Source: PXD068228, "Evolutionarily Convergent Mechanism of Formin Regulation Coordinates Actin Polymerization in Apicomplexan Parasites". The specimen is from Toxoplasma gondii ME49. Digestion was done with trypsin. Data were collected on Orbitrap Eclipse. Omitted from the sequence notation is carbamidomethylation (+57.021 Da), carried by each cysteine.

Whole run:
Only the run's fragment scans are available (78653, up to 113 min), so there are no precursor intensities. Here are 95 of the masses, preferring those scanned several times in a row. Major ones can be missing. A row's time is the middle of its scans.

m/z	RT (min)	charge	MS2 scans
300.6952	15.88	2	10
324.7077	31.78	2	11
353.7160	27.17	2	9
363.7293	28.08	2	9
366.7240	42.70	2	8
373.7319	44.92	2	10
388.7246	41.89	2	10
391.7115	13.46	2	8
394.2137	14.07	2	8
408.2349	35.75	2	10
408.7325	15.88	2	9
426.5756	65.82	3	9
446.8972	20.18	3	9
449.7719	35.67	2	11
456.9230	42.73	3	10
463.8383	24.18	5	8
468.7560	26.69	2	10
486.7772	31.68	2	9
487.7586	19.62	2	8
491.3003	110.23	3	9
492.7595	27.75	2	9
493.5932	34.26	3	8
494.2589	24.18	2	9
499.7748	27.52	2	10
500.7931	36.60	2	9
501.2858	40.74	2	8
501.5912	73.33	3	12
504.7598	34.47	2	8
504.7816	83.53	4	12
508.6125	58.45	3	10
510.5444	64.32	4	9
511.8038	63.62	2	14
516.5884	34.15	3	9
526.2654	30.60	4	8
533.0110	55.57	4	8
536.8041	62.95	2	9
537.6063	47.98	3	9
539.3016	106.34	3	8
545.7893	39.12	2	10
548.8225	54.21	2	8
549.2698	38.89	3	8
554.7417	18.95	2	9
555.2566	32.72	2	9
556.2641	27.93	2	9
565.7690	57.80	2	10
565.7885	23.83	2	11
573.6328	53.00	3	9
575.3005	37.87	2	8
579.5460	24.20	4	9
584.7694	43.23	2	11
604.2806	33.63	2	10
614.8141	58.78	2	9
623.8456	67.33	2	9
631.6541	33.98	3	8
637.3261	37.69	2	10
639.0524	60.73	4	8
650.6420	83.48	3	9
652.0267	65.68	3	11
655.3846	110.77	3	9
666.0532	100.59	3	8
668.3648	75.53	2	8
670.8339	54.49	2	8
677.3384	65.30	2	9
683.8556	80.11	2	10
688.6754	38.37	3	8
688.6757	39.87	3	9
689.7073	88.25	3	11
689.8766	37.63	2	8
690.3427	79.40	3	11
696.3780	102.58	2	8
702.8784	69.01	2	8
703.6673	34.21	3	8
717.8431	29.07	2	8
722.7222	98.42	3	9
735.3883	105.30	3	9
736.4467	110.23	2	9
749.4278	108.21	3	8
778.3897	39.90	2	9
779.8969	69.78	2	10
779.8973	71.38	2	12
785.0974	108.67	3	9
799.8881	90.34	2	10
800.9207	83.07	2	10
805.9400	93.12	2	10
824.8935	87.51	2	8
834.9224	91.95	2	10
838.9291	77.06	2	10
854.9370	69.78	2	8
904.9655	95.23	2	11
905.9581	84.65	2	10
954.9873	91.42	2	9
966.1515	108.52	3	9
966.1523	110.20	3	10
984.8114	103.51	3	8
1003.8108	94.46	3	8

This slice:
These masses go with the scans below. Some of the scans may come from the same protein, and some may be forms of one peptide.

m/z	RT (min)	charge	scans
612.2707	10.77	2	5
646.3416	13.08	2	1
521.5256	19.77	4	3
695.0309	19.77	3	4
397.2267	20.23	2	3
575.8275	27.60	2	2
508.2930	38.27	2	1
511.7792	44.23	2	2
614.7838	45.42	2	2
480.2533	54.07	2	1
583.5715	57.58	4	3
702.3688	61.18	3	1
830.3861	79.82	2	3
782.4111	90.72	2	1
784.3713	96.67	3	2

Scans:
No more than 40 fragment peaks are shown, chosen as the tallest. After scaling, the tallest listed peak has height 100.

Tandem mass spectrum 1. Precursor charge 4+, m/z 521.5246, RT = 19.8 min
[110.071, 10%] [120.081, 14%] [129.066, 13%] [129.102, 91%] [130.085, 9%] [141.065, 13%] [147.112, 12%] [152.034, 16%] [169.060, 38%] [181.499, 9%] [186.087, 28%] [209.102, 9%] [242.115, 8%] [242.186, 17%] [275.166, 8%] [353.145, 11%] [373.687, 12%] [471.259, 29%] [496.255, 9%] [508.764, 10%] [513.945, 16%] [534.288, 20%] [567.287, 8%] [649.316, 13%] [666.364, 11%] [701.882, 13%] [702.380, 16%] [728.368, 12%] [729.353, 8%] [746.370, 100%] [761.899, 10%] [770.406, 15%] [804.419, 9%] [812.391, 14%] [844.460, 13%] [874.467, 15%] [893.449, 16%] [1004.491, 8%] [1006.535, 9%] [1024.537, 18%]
Candidate sequences:
#1 GQSATVHATGSVLKPDGTTQK - good, 90%
Source protein: peptidylprolyl isomerase (TGME49_228360, S8GFX3)
Labelled peaks: y7 = 746.370; y1-H2O = 129.102; b2-NH3 = 169.060; b2 = 186.087; y5 = 534.288; internal LK = 242.186; y15³⁺ = 513.945; y14²⁺ isotope = 702.380; y15²⁺ = 770.406; y8 = 874.467; y6 = 649.316; y14²⁺ = 701.882; y7²⁺ = 373.687; y7-H2O = 728.368; y1 = 147.112; y13²⁺ = 666.364; Imm-H = 110.071; y15-NH3²⁺ = 761.899; internal HA = 209.102; y1-NH3 = 130.085; y7-NH3 = 729.353

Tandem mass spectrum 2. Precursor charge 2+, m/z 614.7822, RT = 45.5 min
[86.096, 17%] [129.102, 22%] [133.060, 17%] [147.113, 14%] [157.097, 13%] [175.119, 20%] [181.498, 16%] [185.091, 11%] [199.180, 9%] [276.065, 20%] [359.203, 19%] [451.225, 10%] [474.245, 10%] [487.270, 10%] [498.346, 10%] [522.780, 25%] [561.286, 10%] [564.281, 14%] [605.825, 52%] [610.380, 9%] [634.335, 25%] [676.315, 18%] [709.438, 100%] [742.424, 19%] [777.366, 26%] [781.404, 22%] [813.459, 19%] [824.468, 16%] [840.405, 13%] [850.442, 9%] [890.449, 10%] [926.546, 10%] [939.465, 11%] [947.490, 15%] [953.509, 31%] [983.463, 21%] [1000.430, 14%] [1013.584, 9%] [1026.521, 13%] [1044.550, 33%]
Candidate sequences:
#1 DSSGTFFQPSR - firm, 99%
Source protein: Peptidase M16 middle/third domain-containing protein (TGME49_314850, S8GBT0)
Labelled peaks: y5 = 634.335; y6 = 781.404; y1 = 175.119; y3 = 359.203; y9 = 1026.521; y8 = 939.465; y4 = 487.270

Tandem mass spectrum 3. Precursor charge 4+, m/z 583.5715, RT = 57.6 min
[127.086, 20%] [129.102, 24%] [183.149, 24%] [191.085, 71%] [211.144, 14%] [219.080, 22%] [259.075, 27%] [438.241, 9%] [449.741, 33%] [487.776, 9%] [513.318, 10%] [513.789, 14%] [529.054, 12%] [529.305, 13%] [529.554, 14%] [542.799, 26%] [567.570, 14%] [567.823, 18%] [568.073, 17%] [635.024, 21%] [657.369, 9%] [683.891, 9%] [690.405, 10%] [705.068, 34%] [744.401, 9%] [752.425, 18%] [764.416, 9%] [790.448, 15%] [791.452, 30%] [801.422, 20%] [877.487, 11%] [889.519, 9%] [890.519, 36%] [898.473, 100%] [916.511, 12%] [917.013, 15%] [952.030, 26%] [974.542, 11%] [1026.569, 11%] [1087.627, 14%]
Candidate sequences:
#1 M[Oxidation]APLASLQHQVIKPGSGSPLQR - firm, 99%
Source protein: peptidylprolyl isomerase (TGME49_228360, S8GFX3)
Labelled peaks: y9 = 898.473; a2 = 191.085; y20³⁺ = 705.068; y9²⁺ = 449.741; y18²⁺ = 952.030; internal PL-CO = 183.149; b2 = 219.080; y18³⁺ = 635.024; y8 = 801.422; p-CH4SO⁴⁺ isotope = 567.823; y14²⁺ = 752.425; p-CH4SO⁴⁺ 2nd isotope = 568.073; y17²⁺ isotope = 917.013; internal PL = 211.144; y20⁴⁺ 2nd isotope = 529.554; p-CH4SO⁴⁺ = 567.570; y10²⁺ = 513.789; y20⁴⁺ isotope = 529.305; y17²⁺ = 916.511; y20⁴⁺ = 529.054; y10 = 1026.569; y4 = 513.318; y7 = 744.401; y6 = 657.369; y13²⁺ = 683.891

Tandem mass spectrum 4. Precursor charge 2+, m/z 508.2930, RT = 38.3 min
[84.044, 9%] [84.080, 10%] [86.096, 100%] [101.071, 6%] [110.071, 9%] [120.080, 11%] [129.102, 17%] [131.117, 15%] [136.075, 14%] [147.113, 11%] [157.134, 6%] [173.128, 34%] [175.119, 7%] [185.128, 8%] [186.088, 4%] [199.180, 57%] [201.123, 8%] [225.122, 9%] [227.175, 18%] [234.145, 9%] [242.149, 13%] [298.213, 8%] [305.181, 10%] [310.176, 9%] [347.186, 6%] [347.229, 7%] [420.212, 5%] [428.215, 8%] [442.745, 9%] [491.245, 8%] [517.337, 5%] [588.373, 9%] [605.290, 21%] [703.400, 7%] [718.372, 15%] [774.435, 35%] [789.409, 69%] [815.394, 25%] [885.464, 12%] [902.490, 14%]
Candidate sequences:
#1 LQADAGLISK - firm, 99%
Source protein: Pre-mRNA splicing factor (TGME49_204120, S8GNB2)
Labelled peaks: Imm-L/I = 86.096; y8 = 774.435; y1-H2O = 129.102; y9 = 902.490; b2 = 242.149; y9-NH3 = 885.464; y1 = 147.113; Imm-K-NH3 = 84.080; Imm-Q-NH3 = 84.044; b2-NH3 = 225.122; y2 = 234.145; y6 = 588.373; y9-H2O²⁺ = 442.745; b4 = 428.215; y7 = 703.400; y3 = 347.229; Imm-Q = 101.071; y5 = 517.337

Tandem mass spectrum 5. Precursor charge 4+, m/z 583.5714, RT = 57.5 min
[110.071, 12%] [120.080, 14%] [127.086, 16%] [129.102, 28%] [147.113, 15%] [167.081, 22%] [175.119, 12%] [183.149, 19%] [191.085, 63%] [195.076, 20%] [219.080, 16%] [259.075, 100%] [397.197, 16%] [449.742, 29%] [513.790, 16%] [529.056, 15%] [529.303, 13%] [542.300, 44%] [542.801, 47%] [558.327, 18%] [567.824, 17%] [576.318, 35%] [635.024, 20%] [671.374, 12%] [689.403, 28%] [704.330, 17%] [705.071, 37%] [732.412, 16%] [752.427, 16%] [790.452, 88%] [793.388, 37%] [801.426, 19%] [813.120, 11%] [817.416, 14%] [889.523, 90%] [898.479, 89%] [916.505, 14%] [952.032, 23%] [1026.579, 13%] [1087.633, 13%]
The same precursor as scan 3 and at about the same time. The peaks in common include scan 3's y10, y10²⁺, y14²⁺, y17²⁺, y18²⁺, y18³⁺, y20³⁺ and y20⁴⁺.
Candidate sequences:
#1 M[Oxidation]APLASLQHQVIKPGSGSPLQR - good, 90%
Source protein: peptidylprolyl isomerase (TGME49_228360, S8GFX3)
Labelled peaks: y9 = 898.479; a2 = 191.085; y20³⁺ = 705.071; y9²⁺ = 449.742; y18²⁺ = 952.032; y18³⁺ = 635.024; y8 = 801.426; y10²⁺ = 513.790; y14²⁺ = 752.427; b2 = 219.080; y20⁴⁺ = 529.056; y17²⁺ = 916.505; y10 = 1026.579; y20⁴⁺ isotope = 529.303; Imm-H = 110.071; y1 = 175.119

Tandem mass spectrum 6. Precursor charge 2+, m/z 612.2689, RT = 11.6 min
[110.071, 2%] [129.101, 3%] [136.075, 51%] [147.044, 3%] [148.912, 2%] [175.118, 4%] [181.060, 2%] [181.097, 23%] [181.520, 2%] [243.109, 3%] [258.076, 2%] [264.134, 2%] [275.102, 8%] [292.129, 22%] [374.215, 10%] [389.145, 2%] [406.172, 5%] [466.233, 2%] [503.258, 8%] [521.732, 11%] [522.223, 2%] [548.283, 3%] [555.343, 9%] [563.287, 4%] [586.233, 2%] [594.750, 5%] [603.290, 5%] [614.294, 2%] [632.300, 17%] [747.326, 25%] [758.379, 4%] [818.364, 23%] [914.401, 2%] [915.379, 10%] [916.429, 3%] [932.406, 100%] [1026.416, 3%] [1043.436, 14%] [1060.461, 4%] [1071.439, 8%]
Candidate sequences:
#1 YQNADEEGAAR - firm, 99%
Source protein: DnaJ domain-containing protein (TGME49_315690, A0A125YK84)
Labelled peaks: y9 = 932.406; Imm-Y = 136.075; y7 = 747.326; y8 = 818.364; b2 = 292.129; y6 = 632.300; y10-NH3 = 1043.436; y10-H2O²⁺ = 521.732; y4 = 374.215; y9-NH3 = 915.379; b2-NH3 = 275.102; y5 = 503.258; b3 = 406.172; y1 = 175.118; y10 = 1060.461; internal QN = 243.109; y6-H2O = 614.294; a2 = 264.134; b3-NH3 = 389.145; y10-NH3²⁺ = 522.223; y9-H2O = 914.401

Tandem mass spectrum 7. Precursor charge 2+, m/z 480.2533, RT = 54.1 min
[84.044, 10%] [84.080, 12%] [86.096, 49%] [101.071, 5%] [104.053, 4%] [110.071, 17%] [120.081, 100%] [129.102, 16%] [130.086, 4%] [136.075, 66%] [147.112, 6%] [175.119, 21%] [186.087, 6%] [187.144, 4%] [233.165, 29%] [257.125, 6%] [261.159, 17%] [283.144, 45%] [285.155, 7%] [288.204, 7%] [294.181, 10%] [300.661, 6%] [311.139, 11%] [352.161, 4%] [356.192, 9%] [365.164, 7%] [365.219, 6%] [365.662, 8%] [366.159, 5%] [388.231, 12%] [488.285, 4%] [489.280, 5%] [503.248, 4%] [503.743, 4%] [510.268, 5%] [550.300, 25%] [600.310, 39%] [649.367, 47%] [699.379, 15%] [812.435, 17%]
Candidate sequences:
#1 FYVANAFK - firm, 99%
Source protein: Peptidase M16 middle/third domain-containing protein (TGME49_314850, S8GBT0)
Labelled peaks: Imm-F = 120.081; Imm-Y = 136.075; y6 = 649.367; a2 = 283.144; y5 = 550.300; y7 = 812.435; y1-H2O = 129.102; Imm-K-NH3 = 84.080; b2 = 311.139; y2 = 294.181; internal VANA = 356.192; internal VAN = 285.155; y1 = 147.112; y3 = 365.219; internal AN = 186.087; internal ANA = 257.125; y1-NH3 = 130.086

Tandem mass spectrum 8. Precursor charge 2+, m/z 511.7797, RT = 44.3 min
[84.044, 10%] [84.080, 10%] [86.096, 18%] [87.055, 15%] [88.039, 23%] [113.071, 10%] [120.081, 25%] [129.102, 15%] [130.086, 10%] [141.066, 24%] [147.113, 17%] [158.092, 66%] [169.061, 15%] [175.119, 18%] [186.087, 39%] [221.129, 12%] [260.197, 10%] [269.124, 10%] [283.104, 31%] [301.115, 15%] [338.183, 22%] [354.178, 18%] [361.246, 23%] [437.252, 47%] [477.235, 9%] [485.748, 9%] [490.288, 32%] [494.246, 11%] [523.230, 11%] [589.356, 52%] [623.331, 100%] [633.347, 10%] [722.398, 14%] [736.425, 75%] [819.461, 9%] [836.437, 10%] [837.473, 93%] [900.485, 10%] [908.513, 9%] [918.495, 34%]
Candidate sequences:
#1 NATFVETLK - firm, 99%
Source protein: DnaJ domain-containing protein (TGME49_315690, A0A125YK84)
Labelled peaks: y7 = 837.473; y6 = 736.425; a2 = 158.092; y5 = 589.356; b2 = 186.087; y4 = 490.288; Imm-F = 120.081; y3 = 361.246; Imm-L/I = 86.096; y1 = 147.113; a1 = 87.055; b2-NH3 = 169.061; y1-H2O = 129.102; y1-NH3 = 130.086; y2 = 260.197; b3-H2O = 269.124; Imm-E-H2O = 84.044; Imm-K-NH3 = 84.080; y7-H2O = 819.461; y8 = 908.513; internal TFVE = 477.235
Another precursor seems to contribute: EGNVWVYR, charge 2, m/z 511.76; its peaks: y1 = 175.119; b3 = 301.115; y2 = 338.183; y3 = 437.252; y4 = 623.331; y5 = 722.398; y6 = 836.437

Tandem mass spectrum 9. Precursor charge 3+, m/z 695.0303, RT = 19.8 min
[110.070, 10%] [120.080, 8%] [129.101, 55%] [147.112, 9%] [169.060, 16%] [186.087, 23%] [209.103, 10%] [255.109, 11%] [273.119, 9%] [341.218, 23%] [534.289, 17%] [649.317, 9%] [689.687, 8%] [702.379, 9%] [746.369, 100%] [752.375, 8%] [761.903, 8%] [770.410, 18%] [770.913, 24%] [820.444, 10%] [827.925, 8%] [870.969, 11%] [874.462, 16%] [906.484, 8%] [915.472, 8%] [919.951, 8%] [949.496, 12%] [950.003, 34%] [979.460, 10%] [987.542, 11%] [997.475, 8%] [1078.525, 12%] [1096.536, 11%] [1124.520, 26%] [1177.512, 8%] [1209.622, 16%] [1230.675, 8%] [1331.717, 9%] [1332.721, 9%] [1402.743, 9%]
Same neutral mass as scan 1, at another charge and at about the same time. Shared peaks include that scan's b2, y1, y5, y6, y7, y8 and y15²⁺.
Candidate sequences:
#1 GQSATVHATGSVLKPDGTTQK - firm, 99%
Source protein: peptidylprolyl isomerase (TGME49_228360, S8GFX3)
Labelled peaks: y7 = 746.369; y1-H2O = 129.101; y15²⁺ isotope = 770.913; b2 = 186.087; y15²⁺ = 770.410; y5 = 534.289; b2-NH3 = 169.060; b13 = 1209.622; y8 = 874.462; y19²⁺ = 949.496; b12-H2O = 1078.525; b12 = 1096.536; b3-H2O = 255.109; y9 = 987.542; b11-H2O = 979.460; internal HA = 209.103; Imm-H = 110.070; y14 = 1402.743; y1 = 147.112; b3 = 273.119; y6 = 649.317; y13 isotope = 1332.721; y13 = 1331.717; b11 = 997.475; y15-NH3²⁺ = 761.903; b8 = 752.375; y12 = 1230.675

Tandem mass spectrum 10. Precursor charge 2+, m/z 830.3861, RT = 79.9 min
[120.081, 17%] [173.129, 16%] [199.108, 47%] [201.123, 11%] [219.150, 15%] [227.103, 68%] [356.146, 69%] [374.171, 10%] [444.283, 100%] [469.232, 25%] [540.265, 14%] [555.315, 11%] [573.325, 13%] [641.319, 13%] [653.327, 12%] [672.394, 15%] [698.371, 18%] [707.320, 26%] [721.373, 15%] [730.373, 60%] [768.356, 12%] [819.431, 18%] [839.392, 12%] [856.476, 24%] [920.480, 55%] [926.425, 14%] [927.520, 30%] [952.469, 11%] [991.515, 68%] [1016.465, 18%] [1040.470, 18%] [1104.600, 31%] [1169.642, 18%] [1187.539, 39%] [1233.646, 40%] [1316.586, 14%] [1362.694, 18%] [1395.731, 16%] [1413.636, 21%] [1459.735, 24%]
Candidate sequences:
#1 VFPEFNSADIDSYR - firm, 99%
Source protein: DnaJ domain-containing protein (TGME49_315690, A0A125YK84)
Labelled peaks: y10 = 1187.539; y12²⁺ = 707.320; y12 = 1413.636; y9 = 1040.470; Imm-F = 120.081; a2 = 219.150; y11 = 1316.586; y8 = 926.425; y5 = 653.327; y6 = 768.356; y7 = 839.392
Another precursor seems to contribute: VTPEELATM[Oxidation]VEPSLK, charge 2, m/z 830.43; its peaks: b2 = 201.123; y4 = 444.283; y5 = 573.325; y6 = 672.394; y7 = 819.431; y8 = 920.480; y9 = 991.515; y10 = 1104.600; y11 = 1233.646; y12 = 1362.694; y13 = 1459.735

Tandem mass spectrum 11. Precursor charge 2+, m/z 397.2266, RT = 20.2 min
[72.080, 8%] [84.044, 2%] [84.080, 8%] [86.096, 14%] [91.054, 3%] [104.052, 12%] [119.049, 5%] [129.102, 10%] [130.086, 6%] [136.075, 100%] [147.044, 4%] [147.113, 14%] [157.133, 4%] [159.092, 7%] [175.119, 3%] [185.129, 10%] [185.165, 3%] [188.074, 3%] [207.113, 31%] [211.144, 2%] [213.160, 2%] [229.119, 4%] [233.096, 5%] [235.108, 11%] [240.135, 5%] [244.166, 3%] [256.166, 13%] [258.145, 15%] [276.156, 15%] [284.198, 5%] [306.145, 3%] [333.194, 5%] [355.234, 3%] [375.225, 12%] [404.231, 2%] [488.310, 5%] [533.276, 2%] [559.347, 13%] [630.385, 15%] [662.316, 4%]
Candidate sequences:
#1 YAALVEK - firm, 99%
Source protein: DnaJ domain-containing protein (TGME49_315690, A0A125YK84)
Labelled peaks: Imm-Y = 136.075; a2 = 207.113; y6 = 630.385; y2 = 276.156; y2-H2O = 258.145; Imm-L/I = 86.096; y1 = 147.113; y5 = 559.347; internal AAL = 256.166; y3 = 375.225; b2 = 235.108; y1-H2O = 129.102; internal AL = 185.129; Imm-K-NH3 = 84.080; Imm-V = 72.080; y1-NH3 = 130.086; y4 = 488.310; internal ALV = 284.198; internal AL-CO = 157.133; internal VE = 229.119; b3 = 306.145; internal LV-CO = 185.165; internal AALV = 355.234; internal LV = 213.160; Imm-E-H2O = 84.044

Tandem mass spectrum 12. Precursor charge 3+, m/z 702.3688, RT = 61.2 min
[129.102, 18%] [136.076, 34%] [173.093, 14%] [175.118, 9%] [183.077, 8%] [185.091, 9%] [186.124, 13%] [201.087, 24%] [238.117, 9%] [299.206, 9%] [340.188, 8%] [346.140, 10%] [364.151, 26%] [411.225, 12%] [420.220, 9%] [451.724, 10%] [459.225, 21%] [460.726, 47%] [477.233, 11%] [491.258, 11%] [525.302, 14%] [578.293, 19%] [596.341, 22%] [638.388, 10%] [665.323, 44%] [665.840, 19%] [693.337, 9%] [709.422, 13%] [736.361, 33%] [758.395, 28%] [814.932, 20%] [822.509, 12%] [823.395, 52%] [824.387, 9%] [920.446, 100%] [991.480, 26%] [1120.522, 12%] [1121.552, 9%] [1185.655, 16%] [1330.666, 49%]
Candidate sequences:
#1 EAYLLGKPLEAPSASSASASR - firm, 99%
Source protein: Pre-mRNA splicing factor (TGME49_204120, S8GNB2)
Labelled peaks: y10 = 920.446; y9 = 823.395; y14 = 1330.666; y10²⁺ = 460.726; y7 = 665.323; Imm-Y = 136.076; y8 = 736.361; y16²⁺ = 758.395; y11 = 991.480; b3 = 364.151; b2 = 201.087; b4-H2O = 459.225; y17²⁺ = 814.932; y14²⁺ = 665.840; y6 = 578.293; b11 = 1185.655; a2 = 173.093; internal GK = 186.124; y12 = 1120.522; internal PLEA = 411.225; b4 = 477.233; y5 = 491.258; b3-H2O = 346.140; y10-H2O²⁺ = 451.724; y1 = 175.118; internal LGK = 299.206; internal PS = 185.091; y4 = 420.220; b2-H2O = 183.077; internal PLE = 340.188

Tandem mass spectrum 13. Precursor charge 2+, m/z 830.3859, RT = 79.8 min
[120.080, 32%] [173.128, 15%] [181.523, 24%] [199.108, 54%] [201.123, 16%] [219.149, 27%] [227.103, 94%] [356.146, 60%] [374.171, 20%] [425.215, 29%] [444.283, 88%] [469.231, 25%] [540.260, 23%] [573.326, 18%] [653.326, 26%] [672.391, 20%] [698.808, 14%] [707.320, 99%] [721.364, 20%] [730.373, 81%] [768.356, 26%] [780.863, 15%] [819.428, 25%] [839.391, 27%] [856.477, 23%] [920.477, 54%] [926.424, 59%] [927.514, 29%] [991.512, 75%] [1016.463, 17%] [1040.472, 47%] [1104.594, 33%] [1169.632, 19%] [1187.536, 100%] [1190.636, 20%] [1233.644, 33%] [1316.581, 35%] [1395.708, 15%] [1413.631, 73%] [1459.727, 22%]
Same precursor as scan 10 and at about the same time. Recurring here: scan 10's y6, y7, y8, y9, y10, y11, y12 and y12²⁺.
Candidate sequences:
#1 VFPEFNSADIDSYR - firm, 99%
Source protein: DnaJ domain-containing protein (TGME49_315690, A0A125YK84)
Labelled peaks: y10 = 1187.536; y12²⁺ = 707.320; y12 = 1413.631; y8 = 926.424; y9 = 1040.472; y11 = 1316.581; Imm-F = 120.080; y3 = 425.215; y7 = 839.391; a2 = 219.149; y5 = 653.326; y6 = 768.356; internal FPE = 374.171; y12-NH3²⁺ = 698.808
Another precursor seems to contribute: VTPEELATM[Oxidation]VEPSLK, charge 2, m/z 830.43; its peaks: b2 = 201.123; y4 = 444.283; y5 = 573.326; y6 = 672.391; y7 = 819.428; y8 = 920.477; y9 = 991.512; y10 = 1104.594; y11 = 1233.644

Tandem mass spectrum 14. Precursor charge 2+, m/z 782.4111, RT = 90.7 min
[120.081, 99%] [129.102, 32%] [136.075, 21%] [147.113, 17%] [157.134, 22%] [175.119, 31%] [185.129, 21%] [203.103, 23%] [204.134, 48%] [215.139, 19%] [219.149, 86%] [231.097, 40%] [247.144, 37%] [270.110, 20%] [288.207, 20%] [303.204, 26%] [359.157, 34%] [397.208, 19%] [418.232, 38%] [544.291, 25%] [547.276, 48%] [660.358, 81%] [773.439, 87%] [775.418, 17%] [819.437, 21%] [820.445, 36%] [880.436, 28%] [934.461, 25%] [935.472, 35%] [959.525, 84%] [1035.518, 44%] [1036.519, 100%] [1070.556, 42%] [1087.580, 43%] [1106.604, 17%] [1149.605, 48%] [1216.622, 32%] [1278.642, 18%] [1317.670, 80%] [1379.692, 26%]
Candidate sequences:
#1 VFTEQWLLEDVGK - good, 90%
Source protein: Peptidase M16 middle/third domain-containing protein (TGME49_314850, S8GBT0)
Labelled peaks: Imm-F = 120.081; y7 = 773.439; a2 = 219.149; y8 = 959.525; y6 = 660.358; y11 = 1317.670; y5 = 547.276; y2 = 204.134; y9 = 1087.580; y9-NH3 = 1070.556; internal TE = 231.097; y4 = 418.232; b2 = 247.144; internal TEQ = 359.157; y1-H2O = 129.102; y10 = 1216.622; y3 = 303.204; y9²⁺ = 544.291; internal TE-CO = 203.103; y1 = 147.113

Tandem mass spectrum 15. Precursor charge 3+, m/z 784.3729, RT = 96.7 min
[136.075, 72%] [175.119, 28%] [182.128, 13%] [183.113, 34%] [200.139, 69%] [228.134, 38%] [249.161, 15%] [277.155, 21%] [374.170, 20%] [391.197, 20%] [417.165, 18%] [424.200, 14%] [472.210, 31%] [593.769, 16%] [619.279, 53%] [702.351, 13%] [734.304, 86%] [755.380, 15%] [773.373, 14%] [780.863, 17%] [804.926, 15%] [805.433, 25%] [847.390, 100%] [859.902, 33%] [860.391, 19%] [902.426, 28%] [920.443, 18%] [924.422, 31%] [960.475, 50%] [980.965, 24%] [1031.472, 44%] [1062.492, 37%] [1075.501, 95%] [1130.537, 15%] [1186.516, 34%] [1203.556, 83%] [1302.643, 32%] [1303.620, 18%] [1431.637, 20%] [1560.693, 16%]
Candidate sequences:
#1 QVYLESAEEVQDILDFCHR - firm, 99%
Source protein: DnaJ domain-containing protein (TGME49_315690, A0A125YK84)
Labelled peaks: y6 = 847.390; y8 = 1075.501; y5 = 734.304; y9 = 1203.556; Imm-Y = 136.075; a2 = 200.139; y4 = 619.279; y7 = 960.475; b9-H2O = 1031.472; b2 = 228.134; y17²⁺ = 1062.492; y9-NH3 = 1186.516; y14²⁺ = 859.902; y10 = 1302.643; y3 = 472.210; y15²⁺ = 924.422; b8-H2O = 902.426; y1 = 175.119; y16²⁺ = 980.965; internal YL = 277.155; b3-NH3 = 374.170; b3 = 391.197; b8 = 920.443; internal ESAE = 417.165; y12²⁺ = 780.863; y9-NH3²⁺ = 593.769; y12 = 1560.693; internal YL-CO = 249.161; b10-H2O = 1130.537; b7-H2O = 773.373; y6²⁺ = 424.200; b6-H2O = 702.351

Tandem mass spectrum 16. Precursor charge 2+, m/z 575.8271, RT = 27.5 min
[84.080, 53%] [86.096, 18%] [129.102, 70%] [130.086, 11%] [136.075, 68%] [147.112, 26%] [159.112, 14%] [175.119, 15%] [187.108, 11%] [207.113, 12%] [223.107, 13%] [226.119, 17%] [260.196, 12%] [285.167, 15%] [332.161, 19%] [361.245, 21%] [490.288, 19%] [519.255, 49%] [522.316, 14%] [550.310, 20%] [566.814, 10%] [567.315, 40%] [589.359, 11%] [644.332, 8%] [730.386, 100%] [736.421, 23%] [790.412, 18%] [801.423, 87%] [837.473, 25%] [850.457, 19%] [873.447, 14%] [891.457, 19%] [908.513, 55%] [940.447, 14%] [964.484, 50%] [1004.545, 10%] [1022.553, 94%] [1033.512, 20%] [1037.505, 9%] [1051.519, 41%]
Compared with scan 8, the neutral mass is about 128.09 Da heavier. The peaks in common include that scan's y1, y2, y3, y4, y5, y6, y7 and y8.
Candidate sequences:
#1 KNATFVETLK - firm, 99%
Source protein: DnaJ domain-containing protein (TGME49_315690, A0A125YK84)
Labelled peaks: y9 = 1022.553; y1-H2O = 129.102; y8 = 908.513; Imm-K-NH3 = 84.080; p-NH3²⁺ = 567.315; y1 = 147.112; y7 = 837.473; y6 = 736.421; y3 = 361.245; b8 = 891.457; y4 = 490.288; Imm-L/I = 86.096; b7 = 790.412; b2-NH3 = 226.119; b8-H2O = 873.447; y2 = 260.196; y5 = 589.359; y1-NH3 = 130.086; b9 = 1004.545

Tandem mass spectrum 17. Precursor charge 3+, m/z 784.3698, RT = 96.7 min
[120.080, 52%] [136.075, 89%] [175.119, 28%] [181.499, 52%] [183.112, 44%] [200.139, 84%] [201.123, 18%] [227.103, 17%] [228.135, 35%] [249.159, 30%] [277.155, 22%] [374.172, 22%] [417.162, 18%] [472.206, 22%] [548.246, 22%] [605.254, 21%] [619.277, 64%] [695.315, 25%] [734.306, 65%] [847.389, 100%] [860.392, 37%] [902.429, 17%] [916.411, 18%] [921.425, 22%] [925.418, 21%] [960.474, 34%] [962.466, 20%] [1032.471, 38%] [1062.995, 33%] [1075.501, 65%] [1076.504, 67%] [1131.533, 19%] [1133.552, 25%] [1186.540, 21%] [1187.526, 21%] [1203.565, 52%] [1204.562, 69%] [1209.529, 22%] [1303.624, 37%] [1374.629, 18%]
The same precursor as scan 15 and at about the same time. Shared peaks include scan 15's y1, y3, y4, y5, y6, y7, y8 and y9.
Candidate sequences:
#1 QVYLESAEEVQDILDFCHR - firm, 99%
Source protein: DnaJ domain-containing protein (TGME49_315690, A0A125YK84)
Labelled peaks: y6 = 847.389; Imm-Y = 136.075; a2 = 200.139; y9 isotope = 1204.562; y8 isotope = 1076.504; y8 = 1075.501; y5 = 734.306; y4 = 619.277; y9 = 1203.565; Imm-F = 120.080; b2 = 228.135; y7 = 960.474; internal YL-CO = 249.159; y1 = 175.119; b3-NH3 = 374.172; y3 = 472.206; internal YL = 277.155; y9-NH3 = 1186.540; b10-NH3 = 1131.533; internal ESAE = 417.162; b8-H2O = 902.429

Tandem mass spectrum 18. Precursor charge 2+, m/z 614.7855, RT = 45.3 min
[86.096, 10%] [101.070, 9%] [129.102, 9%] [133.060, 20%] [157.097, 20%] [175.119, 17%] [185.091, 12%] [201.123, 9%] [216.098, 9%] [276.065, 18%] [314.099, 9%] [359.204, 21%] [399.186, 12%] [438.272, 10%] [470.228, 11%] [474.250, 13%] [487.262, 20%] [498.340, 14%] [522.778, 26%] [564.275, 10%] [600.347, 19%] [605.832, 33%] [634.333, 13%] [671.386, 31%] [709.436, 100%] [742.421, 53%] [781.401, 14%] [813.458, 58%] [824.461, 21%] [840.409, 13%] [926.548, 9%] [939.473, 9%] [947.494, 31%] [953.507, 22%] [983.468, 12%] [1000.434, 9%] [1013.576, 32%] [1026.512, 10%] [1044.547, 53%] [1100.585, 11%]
The same precursor as scan 2 and at about the same time. Shared peaks include scan 2's y1, y3, y4, y5, y6, y8 and y9.
Candidate sequences:
#1 DSSGTFFQPSR - good, 90%
Source protein: Peptidase M16 middle/third domain-containing protein (TGME49_314850, S8GBT0)
Labelled peaks: y3 = 359.204; y4 = 487.262; y1 = 175.119; y6 = 781.401; y5 = 634.333; y9 = 1026.512; Imm-Q = 101.070; y8 = 939.473

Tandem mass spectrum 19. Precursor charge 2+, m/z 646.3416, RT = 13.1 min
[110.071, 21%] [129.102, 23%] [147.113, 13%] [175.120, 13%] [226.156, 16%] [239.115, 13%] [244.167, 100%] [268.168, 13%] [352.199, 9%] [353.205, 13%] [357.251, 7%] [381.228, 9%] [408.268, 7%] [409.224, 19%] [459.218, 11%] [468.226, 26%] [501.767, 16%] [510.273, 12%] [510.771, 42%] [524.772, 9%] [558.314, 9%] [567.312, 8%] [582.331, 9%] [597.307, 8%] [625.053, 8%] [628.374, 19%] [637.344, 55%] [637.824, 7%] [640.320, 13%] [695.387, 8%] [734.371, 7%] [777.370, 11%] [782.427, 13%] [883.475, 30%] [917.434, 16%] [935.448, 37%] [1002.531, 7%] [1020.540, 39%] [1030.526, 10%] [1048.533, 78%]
Candidate sequences:
#1 SAIHTSHSNIPK - firm, 99%
Source protein: peptidylprolyl isomerase (TGME49_228360, S8GFX3)
Labelled peaks: y2 = 244.167; b10 = 1048.533; p-H2O²⁺ = 637.344; y9²⁺ = 510.771; y9 = 1020.540; b9 = 935.448; y8 = 883.475; b9²⁺ = 468.226; y1-H2O = 129.102; Imm-H = 110.071; b4 = 409.224; y9-H2O²⁺ = 501.767; b9-H2O = 917.434; y2-H2O = 226.156; y1 = 147.113; internal HT = 239.115; y7 = 782.427; b5 = 510.273; b9-H2O²⁺ = 459.218; b10-H2O = 1030.526; b10²⁺ = 524.772; y10-H2O²⁺ = 558.314; a4 = 381.228; y10²⁺ = 567.312; b6 = 597.307; y6 = 695.387; p-NH3²⁺ = 637.824; y3 = 357.251; b7 = 734.371; y9-H2O = 1002.531

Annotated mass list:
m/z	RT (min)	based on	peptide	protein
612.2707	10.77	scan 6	YQNADEEGAAR	DnaJ domain-containing protein (A0A125YK84)
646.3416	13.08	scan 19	SAIHTSHSNIPK	peptidylprolyl isomerase (S8GFX3)
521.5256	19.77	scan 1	GQSATVHATGSVLKPDGTTQK	peptidylprolyl isomerase (S8GFX3)
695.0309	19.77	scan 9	GQSATVHATGSVLKPDGTTQK	peptidylprolyl isomerase (S8GFX3)
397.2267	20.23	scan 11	YAALVEK	DnaJ domain-containing protein (A0A125YK84)
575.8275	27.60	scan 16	KNATFVETLK	DnaJ domain-containing protein (A0A125YK84)
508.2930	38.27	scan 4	LQADAGLISK	Pre-mRNA splicing factor (S8GNB2)
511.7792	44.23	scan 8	NATFVETLK	DnaJ domain-containing protein (A0A125YK84)
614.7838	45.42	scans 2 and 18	DSSGTFFQPSR	Peptidase M16 middle/third domain-containing protein (S8GBT0)
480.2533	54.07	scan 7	FYVANAFK	Peptidase M16 middle/third domain-containing protein (S8GBT0)
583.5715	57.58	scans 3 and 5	M[Oxidation]APLASLQHQVIKPGSGSPLQR	peptidylprolyl isomerase (S8GFX3)
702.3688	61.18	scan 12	EAYLLGKPLEAPSASSASASR	Pre-mRNA splicing factor (S8GNB2)
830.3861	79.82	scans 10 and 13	VFPEFNSADIDSYR	DnaJ domain-containing protein (A0A125YK84)
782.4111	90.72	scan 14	VFTEQWLLEDVGK	Peptidase M16 middle/third domain-containing protein (S8GBT0)
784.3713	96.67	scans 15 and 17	QVYLESAEEVQDILDFCHR	DnaJ domain-containing protein (A0A125YK84)

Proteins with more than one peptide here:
- Scans 1, 3, 5, 9 and 19: 3 peptides of peptidylprolyl isomerase (TGME49_228360, S8GFX3). These scans cover residues 226-237 and 246-288 of its 362 residues.
- Scans 2, 7, 14 and 18: 3 peptides of Peptidase M16 middle/third domain-containing protein (TGME49_314850, S8GBT0). These scans cover residues 629-636, 746-756 and 1042-1054 of its 2174 residues.
- Scans 4 and 12: 2 peptides of Pre-mRNA splicing factor (TGME49_204120, S8GNB2). These scans cover residues 57-66 and 95-115 of its 601 residues.
- Scans 6, 8, 10, 11, 13, 15, 16 and 17: 6 peptides of DnaJ domain-containing protein (TGME49_315690, A0A125YK84). These scans cover residues 128-160, 198-207, 216-222 and 268-278 of its 293 residues.